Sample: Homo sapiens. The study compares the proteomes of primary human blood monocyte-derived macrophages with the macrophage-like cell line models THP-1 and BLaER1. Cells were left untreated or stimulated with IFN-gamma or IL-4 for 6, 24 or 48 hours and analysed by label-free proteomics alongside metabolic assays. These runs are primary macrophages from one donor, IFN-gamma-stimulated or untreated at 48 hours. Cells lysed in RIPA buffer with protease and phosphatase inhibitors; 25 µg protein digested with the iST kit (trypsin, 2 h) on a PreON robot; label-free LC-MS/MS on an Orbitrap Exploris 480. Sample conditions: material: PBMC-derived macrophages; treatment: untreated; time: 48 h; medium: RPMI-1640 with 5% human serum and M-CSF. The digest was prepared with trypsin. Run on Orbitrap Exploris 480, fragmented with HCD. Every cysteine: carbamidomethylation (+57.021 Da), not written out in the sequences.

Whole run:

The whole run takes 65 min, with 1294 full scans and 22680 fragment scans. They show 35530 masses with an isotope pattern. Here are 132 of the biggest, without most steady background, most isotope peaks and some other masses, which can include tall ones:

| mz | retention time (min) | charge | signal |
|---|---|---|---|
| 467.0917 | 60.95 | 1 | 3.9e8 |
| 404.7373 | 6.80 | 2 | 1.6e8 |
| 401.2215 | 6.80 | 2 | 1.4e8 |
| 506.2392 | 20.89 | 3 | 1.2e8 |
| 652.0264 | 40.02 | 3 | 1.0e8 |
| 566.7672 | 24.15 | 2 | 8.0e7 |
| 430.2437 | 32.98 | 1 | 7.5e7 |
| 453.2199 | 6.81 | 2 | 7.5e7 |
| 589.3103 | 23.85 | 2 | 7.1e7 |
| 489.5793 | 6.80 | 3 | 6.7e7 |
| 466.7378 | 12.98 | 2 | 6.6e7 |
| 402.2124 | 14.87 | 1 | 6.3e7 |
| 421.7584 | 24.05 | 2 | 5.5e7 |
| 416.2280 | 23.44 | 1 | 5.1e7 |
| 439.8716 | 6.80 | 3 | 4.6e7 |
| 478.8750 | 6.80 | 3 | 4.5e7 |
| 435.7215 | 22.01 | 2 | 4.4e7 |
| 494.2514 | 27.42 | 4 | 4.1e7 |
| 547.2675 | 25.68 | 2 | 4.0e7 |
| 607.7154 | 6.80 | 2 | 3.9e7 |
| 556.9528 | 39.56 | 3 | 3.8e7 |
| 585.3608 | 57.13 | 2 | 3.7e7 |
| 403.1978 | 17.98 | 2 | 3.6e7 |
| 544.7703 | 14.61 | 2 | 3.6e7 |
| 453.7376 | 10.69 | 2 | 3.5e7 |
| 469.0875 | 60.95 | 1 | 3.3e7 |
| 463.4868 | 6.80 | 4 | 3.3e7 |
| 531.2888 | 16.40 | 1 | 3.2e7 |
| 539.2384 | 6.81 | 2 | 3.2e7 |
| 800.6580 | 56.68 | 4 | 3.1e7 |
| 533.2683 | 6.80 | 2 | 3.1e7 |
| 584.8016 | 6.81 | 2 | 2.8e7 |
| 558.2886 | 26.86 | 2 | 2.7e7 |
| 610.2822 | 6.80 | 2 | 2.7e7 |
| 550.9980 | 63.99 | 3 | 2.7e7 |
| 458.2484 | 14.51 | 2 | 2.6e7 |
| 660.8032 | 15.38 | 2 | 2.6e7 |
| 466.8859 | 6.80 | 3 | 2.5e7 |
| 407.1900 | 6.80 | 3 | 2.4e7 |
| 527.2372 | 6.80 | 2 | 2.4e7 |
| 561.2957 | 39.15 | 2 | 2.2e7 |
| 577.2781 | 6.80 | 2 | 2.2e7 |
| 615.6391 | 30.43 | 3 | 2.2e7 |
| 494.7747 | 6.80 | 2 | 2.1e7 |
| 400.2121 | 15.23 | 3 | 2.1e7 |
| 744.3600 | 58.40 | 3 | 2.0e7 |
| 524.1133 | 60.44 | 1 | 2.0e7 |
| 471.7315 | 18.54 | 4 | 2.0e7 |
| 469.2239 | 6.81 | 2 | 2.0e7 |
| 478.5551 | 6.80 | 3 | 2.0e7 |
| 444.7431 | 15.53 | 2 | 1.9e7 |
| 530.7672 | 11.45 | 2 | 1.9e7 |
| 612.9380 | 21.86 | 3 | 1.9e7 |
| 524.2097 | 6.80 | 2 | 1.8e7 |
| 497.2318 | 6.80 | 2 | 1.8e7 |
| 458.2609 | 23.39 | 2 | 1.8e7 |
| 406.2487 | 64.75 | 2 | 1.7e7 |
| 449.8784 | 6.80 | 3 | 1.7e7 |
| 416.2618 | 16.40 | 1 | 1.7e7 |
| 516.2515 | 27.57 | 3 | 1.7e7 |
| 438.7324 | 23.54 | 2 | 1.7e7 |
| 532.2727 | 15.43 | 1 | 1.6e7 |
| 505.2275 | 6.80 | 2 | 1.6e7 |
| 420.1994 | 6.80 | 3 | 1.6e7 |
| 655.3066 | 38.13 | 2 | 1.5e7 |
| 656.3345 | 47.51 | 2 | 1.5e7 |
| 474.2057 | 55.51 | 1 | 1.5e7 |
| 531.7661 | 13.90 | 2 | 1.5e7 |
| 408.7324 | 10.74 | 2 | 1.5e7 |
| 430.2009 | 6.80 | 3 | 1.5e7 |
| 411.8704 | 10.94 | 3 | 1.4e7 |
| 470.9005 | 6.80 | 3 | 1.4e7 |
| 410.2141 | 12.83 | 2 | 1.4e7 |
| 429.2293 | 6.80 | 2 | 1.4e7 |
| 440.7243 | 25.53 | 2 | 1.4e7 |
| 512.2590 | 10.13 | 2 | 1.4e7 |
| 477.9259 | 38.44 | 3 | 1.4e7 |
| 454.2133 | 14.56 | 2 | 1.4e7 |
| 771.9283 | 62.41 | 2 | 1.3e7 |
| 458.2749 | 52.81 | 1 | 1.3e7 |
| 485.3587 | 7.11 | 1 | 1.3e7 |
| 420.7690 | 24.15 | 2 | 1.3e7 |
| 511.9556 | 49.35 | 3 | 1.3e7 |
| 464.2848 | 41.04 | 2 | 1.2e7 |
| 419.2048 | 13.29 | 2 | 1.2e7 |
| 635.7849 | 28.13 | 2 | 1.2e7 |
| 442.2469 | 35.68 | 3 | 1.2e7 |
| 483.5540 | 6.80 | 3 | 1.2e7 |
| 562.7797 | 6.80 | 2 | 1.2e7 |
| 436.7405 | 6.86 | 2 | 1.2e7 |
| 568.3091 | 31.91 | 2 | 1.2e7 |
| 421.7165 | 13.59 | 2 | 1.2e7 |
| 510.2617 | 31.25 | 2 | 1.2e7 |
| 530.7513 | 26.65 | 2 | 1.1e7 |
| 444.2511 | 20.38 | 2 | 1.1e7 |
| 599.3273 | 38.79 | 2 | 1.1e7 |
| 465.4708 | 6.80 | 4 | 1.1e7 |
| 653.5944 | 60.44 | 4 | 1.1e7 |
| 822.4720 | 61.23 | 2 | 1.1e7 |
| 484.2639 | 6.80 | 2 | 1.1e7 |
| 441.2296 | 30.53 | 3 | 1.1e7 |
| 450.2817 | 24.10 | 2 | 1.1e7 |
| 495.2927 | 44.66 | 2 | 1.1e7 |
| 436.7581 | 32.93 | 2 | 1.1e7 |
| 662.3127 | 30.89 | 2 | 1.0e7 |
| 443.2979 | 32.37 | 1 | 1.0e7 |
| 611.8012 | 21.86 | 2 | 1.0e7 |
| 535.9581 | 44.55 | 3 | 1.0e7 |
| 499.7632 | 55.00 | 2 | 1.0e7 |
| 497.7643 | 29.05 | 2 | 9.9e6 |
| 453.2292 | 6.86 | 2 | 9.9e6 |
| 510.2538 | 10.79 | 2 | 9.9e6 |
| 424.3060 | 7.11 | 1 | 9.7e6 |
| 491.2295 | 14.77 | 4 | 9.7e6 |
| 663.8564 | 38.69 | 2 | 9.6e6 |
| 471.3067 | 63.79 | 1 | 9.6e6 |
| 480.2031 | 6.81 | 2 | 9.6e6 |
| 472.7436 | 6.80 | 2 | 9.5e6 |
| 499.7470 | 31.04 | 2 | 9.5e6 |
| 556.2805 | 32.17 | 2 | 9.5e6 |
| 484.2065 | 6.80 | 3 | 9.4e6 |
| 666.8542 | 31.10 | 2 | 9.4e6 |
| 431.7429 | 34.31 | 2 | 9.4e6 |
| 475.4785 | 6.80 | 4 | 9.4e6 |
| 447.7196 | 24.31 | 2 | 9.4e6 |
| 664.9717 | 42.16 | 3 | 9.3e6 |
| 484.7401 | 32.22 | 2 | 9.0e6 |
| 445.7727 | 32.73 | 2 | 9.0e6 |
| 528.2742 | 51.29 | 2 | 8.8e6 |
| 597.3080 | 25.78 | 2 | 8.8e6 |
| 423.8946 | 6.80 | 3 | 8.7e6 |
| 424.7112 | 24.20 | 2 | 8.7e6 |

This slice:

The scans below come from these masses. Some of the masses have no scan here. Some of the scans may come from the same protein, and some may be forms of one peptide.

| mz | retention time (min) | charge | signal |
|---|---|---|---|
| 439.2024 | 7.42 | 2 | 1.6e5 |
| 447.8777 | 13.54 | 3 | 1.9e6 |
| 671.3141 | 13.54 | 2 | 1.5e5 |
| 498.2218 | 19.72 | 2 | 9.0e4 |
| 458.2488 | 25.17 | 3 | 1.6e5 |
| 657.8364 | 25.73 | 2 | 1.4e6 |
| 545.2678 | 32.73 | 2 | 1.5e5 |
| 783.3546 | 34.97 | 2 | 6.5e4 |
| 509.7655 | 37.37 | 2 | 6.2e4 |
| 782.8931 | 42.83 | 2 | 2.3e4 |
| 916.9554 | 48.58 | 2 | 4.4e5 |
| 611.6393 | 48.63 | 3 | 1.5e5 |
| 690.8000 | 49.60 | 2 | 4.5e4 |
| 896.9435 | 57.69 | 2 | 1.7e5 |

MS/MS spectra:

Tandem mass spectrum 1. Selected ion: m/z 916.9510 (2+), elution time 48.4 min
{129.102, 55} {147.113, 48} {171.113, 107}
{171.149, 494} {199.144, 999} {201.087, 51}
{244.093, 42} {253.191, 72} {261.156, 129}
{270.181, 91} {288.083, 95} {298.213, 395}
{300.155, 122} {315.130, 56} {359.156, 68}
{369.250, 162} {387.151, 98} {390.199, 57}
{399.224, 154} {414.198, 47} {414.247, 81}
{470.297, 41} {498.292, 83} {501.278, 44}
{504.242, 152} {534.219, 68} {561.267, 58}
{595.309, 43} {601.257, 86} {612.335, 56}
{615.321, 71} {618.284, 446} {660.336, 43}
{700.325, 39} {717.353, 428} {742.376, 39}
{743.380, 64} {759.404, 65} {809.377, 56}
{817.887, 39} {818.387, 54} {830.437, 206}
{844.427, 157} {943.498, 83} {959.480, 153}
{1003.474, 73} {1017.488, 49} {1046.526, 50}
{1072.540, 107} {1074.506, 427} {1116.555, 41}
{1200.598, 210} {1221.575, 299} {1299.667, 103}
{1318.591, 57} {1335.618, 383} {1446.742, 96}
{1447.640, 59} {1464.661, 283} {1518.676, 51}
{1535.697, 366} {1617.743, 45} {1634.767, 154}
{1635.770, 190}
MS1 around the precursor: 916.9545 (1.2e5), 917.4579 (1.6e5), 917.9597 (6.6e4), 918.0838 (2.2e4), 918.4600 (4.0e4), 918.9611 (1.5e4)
Peaks accounted for:
  199.14 b2
  171.15 a2
  618.28 y5
  717.35 y6
  1074.51 y9
  298.21 b3
  1335.62 y11
  1535.70 y13
  1221.58 y10
  1464.66 y12
  830.44 y7
  1635.77 y14 isotope
  369.25 b4
  399.22 internal VVAE
  1634.77 y14
  959.48 y8
  504.24 y4
  261.16 y2
  300.16 internal VAE
  171.11 internal VA
  270.18 internal VVA
  601.26 y5-NH3
  498.29 b5
  1003.47 b9
  759.40 b7
  1447.64 y12-NH3
  1318.59 y11-NH3
  390.20 y3
  809.38 y14-NH3 2+
  612.34 b6
  315.13 internal AEN
  129.10 y1-H2O
  818.39 y14 2+ isotope
  1518.68 y13-NH3
  201.09 internal AE
  147.11 y1
  414.20 internal VAEN
  1617.74 y14-NH3
  595.31 b6-NH3
  244.09 internal EN
  470.30 a5
  1116.56 b10
  817.89 y14 2+
  742.38 b7-NH3
  700.33 y6-NH3
Top hit: VVVAENFDEIVNNENK
Conf.: confident
Probably mixed in: DDGVFVQEVTQNSPAAR (2+), giving b3 288.08, b4 387.15, y4 414.25, y5 501.28, b5 534.22, y6 615.32, y7 743.38, y8 844.43, y9 943.50, y10 1072.54, y11 1200.60, y12 1299.67, y13 1446.74

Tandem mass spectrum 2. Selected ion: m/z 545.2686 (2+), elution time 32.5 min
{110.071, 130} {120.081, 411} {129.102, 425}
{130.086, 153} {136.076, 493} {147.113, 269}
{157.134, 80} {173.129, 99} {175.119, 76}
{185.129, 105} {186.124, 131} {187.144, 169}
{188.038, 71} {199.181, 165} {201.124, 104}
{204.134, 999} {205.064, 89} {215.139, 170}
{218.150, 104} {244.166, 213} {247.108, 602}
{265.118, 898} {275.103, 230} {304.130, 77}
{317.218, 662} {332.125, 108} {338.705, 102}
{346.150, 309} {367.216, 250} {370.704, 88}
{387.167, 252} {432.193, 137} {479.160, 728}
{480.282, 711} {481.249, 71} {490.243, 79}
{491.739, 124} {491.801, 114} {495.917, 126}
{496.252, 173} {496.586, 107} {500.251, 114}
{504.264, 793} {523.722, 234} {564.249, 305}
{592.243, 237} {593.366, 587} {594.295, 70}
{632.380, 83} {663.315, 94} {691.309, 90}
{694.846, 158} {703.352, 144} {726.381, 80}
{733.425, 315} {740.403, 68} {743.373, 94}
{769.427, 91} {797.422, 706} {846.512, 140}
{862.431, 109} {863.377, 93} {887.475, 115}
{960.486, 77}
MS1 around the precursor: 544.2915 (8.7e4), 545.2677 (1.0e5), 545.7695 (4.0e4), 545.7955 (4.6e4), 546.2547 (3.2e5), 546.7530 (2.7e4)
Peaks accounted for:
  204.13 y2
  265.12 a2
  479.16 b4-H2O
  480.28 y4
  797.42 y7
  317.22 y3
  593.37 y5
  136.08 immonium Y
  129.10 y1-H2O
  733.43 y7-CH4SO
  147.11 y1
  592.24 b5-H2O
  275.10 b2-H2O
  130.09 y1-NH3
  186.12 y2-H2O
  332.13 b3-H2O
  338.71 y6-CH4SO 2+
  205.06 internal GM(ox)
  370.70 y6 2+
  960.49 y8
  740.40 y6
Top hit: EYGM(ox)IYLGK
Conf.: confident

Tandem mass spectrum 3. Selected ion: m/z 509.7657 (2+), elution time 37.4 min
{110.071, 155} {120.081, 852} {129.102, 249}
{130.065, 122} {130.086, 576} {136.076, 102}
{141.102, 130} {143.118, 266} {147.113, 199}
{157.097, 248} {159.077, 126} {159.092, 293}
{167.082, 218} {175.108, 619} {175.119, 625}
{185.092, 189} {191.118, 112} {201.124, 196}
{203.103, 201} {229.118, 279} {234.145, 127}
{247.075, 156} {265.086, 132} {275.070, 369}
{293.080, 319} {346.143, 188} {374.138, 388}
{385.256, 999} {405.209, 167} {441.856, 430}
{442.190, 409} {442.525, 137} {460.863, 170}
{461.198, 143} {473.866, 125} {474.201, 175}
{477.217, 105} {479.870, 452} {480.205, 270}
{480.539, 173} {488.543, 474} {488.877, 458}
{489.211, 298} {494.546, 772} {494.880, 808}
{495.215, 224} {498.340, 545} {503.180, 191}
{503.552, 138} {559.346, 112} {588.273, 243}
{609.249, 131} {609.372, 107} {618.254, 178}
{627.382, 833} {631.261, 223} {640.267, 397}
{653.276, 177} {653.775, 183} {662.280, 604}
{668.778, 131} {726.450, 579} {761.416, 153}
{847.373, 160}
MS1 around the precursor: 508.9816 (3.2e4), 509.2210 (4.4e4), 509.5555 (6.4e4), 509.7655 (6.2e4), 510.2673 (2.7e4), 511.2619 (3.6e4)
Peaks accounted for:
  175.12 y1
  618.25 b5
  247.08 b2
Top hit: DMELELLR
Conf.: tentative
Also possible: EVEMEIIR [doubtful]
Another sequence also explains some of the peaks.

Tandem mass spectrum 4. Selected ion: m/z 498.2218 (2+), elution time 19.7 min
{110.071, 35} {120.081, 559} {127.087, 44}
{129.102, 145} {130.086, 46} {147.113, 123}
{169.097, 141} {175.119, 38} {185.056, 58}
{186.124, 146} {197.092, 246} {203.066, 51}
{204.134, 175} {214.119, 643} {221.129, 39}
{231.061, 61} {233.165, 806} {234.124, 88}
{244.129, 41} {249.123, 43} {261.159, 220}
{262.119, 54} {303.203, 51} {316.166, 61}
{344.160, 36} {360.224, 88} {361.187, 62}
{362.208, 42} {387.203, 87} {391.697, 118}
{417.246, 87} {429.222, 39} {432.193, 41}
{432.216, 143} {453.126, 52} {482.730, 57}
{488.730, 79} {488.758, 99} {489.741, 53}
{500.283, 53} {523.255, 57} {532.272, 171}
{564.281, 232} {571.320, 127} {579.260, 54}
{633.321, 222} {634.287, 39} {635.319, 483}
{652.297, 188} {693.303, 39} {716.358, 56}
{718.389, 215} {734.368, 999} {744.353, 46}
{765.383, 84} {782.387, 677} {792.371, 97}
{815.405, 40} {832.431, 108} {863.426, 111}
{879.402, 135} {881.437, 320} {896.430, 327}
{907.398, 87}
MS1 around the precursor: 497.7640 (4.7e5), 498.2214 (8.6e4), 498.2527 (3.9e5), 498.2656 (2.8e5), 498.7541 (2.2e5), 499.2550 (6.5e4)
Peaks accounted for:
  652.30 y5
  129.10 y1-H2O
  147.11 y1
  765.38 y6
  231.06 b2
  523.26 y4
  203.07 a2
  130.09 y1-NH3
  432.19 y7-NH3 2+
  634.29 y5-H2O
Top hit: DDIENM(diox)VK
Conf.: tentative

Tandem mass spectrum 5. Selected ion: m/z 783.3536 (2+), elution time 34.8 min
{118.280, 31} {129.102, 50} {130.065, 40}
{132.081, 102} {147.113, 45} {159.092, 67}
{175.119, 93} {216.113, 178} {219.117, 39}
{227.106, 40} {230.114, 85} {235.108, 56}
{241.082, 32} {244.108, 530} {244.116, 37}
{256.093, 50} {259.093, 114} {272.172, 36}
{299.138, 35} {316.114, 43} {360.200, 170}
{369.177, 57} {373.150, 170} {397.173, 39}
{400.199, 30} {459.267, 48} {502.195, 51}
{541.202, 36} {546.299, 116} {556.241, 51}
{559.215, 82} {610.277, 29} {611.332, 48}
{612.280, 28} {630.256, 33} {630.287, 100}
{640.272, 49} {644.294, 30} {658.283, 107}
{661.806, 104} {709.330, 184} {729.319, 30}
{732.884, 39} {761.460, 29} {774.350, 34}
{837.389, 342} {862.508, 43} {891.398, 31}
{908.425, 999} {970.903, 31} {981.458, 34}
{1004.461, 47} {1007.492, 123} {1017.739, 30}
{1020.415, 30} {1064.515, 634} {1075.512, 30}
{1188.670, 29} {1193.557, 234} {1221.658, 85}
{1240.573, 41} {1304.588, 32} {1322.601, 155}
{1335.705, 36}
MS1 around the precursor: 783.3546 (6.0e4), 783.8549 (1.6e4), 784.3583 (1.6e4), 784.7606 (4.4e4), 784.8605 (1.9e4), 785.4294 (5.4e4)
Peaks accounted for:
  908.43 y8
  1064.52 y10
  244.11 b2
  837.39 y7
  1193.56 y11
  709.33 y6
  216.11 a2
  373.15 b3
  360.20 y3
  1322.60 y12
  1007.49 y9
  546.30 y5
  259.09 internal EE
  658.28 b6
  661.81 y12 2+
  630.29 a6
  175.12 y1
  559.22 b5
  159.09 immonium W
  502.20 b4
  640.27 b6-H2O
  459.27 y4
  316.11 internal EEG
  541.20 b5-H2O
  774.35 parent-H2O 2+
  241.08 internal EE-H2O
  1304.59 y12-H2O
  891.40 y8-NH3
  1020.42 b9
  729.32 b7
Top hit: GWEEGVAQM(diox)SVGQR
Conf.: fairly confident

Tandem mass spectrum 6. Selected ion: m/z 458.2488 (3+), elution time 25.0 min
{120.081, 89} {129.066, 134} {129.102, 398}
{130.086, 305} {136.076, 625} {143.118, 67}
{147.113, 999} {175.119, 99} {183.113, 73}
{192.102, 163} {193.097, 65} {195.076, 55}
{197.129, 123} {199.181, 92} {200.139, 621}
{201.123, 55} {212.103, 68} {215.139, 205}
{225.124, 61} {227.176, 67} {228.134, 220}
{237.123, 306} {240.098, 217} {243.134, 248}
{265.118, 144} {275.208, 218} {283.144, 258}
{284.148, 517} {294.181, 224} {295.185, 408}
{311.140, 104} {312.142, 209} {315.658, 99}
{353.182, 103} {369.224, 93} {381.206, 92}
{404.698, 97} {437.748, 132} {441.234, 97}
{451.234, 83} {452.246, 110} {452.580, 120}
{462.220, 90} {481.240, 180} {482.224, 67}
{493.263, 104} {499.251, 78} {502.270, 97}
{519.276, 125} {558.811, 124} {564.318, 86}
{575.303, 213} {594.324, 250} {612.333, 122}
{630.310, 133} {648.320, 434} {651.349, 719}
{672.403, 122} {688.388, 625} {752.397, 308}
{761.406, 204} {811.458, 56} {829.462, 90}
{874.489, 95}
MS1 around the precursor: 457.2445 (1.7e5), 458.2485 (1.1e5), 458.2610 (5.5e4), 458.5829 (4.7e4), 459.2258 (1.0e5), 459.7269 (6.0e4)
Peaks accounted for:
  147.11 y1
  648.32 y5
  129.10 y1-H2O
  130.09 y1-NH3
  594.32 b5-H2O
  275.21 y2
  240.10 b2-NH3
  761.41 y6
  481.24 b4-H2O
  630.31 y5-H2O
  437.75 y7 2+
  519.28 y4
  558.81 y9 2+
  612.33 b5
  452.58 parent-H2O 3+ isotope
  452.25 parent-H2O 3+
  493.26 y8-H2O 2+
  353.18 b3-NH3
  315.66 y5-H2O 2+
  502.27 y8 2+
  874.49 y7
  381.21 y6 2+
  499.25 b4
  482.22 b4-NH3
Top hit: QQLELLEEDKK
Conf.: confident

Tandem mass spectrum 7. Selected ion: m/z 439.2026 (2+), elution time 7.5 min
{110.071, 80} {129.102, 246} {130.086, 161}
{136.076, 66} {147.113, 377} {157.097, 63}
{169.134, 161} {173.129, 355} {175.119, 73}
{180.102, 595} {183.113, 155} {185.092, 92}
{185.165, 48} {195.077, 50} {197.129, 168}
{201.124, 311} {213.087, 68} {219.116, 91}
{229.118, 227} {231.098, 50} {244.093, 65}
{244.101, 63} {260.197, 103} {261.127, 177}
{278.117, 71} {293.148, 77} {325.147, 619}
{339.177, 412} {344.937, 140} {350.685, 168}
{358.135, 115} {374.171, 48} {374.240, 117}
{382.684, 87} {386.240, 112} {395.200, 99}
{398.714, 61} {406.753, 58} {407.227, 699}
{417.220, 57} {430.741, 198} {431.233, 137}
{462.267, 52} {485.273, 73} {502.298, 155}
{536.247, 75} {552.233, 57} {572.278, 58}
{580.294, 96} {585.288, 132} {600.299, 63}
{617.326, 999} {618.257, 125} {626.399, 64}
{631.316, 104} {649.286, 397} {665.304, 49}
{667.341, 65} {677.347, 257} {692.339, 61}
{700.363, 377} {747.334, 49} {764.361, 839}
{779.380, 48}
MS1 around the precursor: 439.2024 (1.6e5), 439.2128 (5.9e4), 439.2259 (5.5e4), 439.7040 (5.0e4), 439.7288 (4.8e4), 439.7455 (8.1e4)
Peaks accounted for:
  325.15 y5 2+
  649.29 y5
  147.11 y1
  201.12 a2
  129.10 y1-H2O
  229.12 b2
  130.09 y1-NH3
  585.29 y5-CH4SO
  293.15 y5-CH4SO 2+
  552.23 y4
Top hit: LDPEEM(ox)K
Conf.: fairly confident

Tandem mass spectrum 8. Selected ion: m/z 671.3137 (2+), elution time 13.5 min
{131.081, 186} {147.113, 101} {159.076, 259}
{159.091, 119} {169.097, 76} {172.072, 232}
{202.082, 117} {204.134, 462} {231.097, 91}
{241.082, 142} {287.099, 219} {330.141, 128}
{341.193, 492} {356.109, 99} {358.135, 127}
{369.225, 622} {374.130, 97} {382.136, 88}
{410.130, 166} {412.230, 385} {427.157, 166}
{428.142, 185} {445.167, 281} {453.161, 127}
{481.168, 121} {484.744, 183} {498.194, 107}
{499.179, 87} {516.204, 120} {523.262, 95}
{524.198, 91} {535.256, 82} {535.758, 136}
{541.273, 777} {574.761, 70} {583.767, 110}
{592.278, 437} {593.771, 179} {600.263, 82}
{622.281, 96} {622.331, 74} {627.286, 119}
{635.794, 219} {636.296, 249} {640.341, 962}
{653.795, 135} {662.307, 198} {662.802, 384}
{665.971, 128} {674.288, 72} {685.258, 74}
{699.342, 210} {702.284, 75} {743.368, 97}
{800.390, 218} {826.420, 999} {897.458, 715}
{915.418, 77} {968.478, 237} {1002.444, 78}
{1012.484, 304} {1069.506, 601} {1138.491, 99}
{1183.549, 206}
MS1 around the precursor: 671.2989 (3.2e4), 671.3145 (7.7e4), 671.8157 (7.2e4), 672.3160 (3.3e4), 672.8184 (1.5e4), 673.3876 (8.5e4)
Peaks accounted for:
  826.42 y7
  640.34 y6
  541.27 y5
  897.46 y8
  1069.51 y10
  341.19 y3
  204.13 y2
  592.28 y11 2+
  412.23 y4
  662.80 parent-NH3 2+
  1012.48 y9
  445.17 b5
  159.08 b2
  636.30 y12 2+ isotope
  172.07 internal NG
  287.10 internal NGD
  635.79 y12 2+
  1183.55 y11
  662.31 parent-H2O 2+
  131.08 a2
  428.14 b5-NH3
  427.16 b5-H2O
  330.14 b4
  358.14 internal NGDA
  516.20 b6
  159.09 immonium W
  627.29 y12-NH3 2+
  202.08 internal SN
  583.77 y11-NH3 2+
  498.19 b6-H2O
  147.11 y1
  1138.49 b11
  374.13 internal SNGD
  523.26 y5-H2O
  499.18 b6-NH3
  535.26 y10 2+
  702.28 b7
  685.26 b7-NH3
  622.33 y6-H2O
  674.29 a7
Top hit: ASNGDAWVEAHGK
Conf.: confident

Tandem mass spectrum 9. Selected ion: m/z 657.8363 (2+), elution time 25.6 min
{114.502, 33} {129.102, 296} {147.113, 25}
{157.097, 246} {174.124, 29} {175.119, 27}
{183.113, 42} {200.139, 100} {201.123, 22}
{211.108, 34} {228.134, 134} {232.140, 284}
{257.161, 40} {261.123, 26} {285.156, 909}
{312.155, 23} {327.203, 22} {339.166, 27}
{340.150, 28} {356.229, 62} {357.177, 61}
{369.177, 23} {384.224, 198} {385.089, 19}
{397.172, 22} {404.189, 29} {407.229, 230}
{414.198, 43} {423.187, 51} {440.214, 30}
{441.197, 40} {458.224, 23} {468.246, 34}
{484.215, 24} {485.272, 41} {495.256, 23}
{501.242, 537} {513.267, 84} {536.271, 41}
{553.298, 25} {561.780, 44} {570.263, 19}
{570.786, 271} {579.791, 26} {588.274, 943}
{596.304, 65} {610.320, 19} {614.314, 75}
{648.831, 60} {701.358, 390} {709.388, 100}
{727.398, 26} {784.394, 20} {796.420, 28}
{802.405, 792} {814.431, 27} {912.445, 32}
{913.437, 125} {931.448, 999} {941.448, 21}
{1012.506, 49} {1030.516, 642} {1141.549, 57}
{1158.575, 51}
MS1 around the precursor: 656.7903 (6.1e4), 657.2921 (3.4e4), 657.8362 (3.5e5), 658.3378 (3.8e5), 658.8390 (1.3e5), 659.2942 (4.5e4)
Peaks accounted for:
  931.45 y9
  588.27 y6
  285.16 b3
  802.41 y8
  1030.52 y10
  501.24 y5
  701.36 y7
  129.10 a2
  232.14 y2
  570.79 y11-H2O 2+
  157.10 b2
  384.22 b4
  228.13 internal VQ
  913.44 y9-H2O
  709.39 b7-H2O
  200.14 internal VQ-CO
  513.27 b5
  614.31 b6
  596.30 b6-H2O
  356.23 a4
  357.18 internal QVE
  648.83 parent-H2O 2+
  1141.55 y11-NH3
  1158.58 y11
  1012.51 y10-H2O
  183.11 internal IS-H2O
  485.27 a5
  257.16 a3
  404.19 y4
  796.42 b8-H2O
  339.17 internal QVE-H2O
  175.12 y1
  814.43 b8
  727.40 b7
  579.79 y11 2+
  484.22 y5-NH3
  495.26 b5-H2O
  458.22 internal QVET
  201.12 internal IS
  327.20 internal VQV
  784.39 y8-H2O
  570.26 y6-H2O
Top hit: GVQVETISPGDGR
Conf.: confident

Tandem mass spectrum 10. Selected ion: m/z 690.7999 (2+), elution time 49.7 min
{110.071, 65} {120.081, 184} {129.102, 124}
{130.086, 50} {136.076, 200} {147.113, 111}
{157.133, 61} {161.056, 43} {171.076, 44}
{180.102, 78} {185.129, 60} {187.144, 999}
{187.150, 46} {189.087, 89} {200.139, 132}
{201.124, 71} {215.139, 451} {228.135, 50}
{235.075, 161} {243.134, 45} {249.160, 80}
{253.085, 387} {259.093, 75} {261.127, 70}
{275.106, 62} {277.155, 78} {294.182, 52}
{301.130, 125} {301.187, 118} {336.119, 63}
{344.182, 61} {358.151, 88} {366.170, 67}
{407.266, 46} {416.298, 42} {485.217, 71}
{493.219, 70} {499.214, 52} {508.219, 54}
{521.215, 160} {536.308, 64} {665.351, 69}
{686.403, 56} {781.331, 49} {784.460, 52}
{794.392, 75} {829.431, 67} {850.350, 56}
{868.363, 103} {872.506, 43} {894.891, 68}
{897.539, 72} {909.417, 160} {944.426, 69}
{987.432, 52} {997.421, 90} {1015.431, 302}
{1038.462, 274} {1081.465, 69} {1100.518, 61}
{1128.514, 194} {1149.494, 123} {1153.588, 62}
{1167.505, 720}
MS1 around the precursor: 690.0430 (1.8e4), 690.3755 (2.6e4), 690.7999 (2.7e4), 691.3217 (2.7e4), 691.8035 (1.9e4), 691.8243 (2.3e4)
Peaks accounted for:
  253.09 y2
  1015.43 b8
  136.08 immonium Y
  1128.51 b9
  120.08 immonium F
  235.08 y2-H2O
  521.22 b4
  301.13 b2
  868.36 b7
  997.42 b8-H2O
  189.09 y2-CH4SO
  358.15 b3
  493.22 a4
  366.17 y3
  110.07 immonium H
  1100.52 a9
  850.35 b7-H2O
  508.22 b8 2+
  499.21 b8-H2O 2+
  987.43 a8
  781.33 b6
Top hit: YHGYPYSFLM(ox)S
Conf.: confident
Probably mixed in: TLEEDEEELFK (2+), giving y1 147.11, b2 215.14, y2 294.18, b3 344.18, y3 407.27, y4 536.31, y5 665.35, y6 794.39, y7 909.42, y8 1038.46, y9 1167.51

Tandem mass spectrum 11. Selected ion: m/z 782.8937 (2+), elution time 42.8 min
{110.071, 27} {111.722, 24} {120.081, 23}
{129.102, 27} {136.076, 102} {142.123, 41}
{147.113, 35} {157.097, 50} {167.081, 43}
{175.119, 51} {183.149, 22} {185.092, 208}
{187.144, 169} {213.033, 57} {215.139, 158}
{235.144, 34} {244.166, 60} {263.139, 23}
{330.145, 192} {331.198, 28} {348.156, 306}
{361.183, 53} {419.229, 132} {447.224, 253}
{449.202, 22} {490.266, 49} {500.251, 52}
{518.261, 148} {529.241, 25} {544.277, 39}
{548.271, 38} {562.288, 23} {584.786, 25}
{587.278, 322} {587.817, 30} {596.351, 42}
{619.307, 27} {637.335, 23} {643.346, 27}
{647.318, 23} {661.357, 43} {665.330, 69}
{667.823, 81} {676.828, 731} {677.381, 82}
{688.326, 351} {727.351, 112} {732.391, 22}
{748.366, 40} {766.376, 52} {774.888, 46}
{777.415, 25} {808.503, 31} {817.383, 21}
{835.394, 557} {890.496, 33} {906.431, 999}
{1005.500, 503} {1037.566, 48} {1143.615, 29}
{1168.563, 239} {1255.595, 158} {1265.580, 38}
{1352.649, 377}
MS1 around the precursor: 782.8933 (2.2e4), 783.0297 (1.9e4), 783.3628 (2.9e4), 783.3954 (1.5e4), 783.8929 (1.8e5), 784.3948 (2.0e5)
Peaks accounted for: -
Top hit: no confident match

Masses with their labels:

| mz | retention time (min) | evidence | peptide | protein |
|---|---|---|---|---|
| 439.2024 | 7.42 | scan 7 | LDPEEM(ox)K | TOMM5 |
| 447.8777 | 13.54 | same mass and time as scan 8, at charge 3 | ASNGDAWVEAHGK | HSPA9 |
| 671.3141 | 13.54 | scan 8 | ASNGDAWVEAHGK | HSPA9 |
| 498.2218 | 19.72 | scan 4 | DDIENM(diox)VK (only a guess) | HSPA9, if the peptide is right |
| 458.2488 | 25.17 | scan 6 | QQLELLEEDKK | SHTN1 |
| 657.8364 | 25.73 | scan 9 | GVQVETISPGDGR | FKBP1A |
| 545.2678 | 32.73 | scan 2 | EYGM(ox)IYLGK | SND1 |
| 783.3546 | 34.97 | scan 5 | GWEEGVAQM(diox)SVGQR | FKBP1A |
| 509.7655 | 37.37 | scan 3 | DMELELLR (only a guess) | - |
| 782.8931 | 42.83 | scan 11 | unassigned | - |
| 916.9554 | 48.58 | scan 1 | VVVAENFDEIVNNENK | PDIA3 |
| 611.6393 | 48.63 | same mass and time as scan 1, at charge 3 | VVVAENFDEIVNNENK | PDIA3 |
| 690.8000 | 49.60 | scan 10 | YHGYPYSFLM(ox)S | MAGT1 |
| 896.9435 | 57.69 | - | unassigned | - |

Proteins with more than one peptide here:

- Scans 5 and 9: 2 peptides of Peptidyl-prolyl cis-trans isomerase FKBP1A (FKBP1A, P62942). These scans cover residues 2-14 and 59-72 of its 108 residues.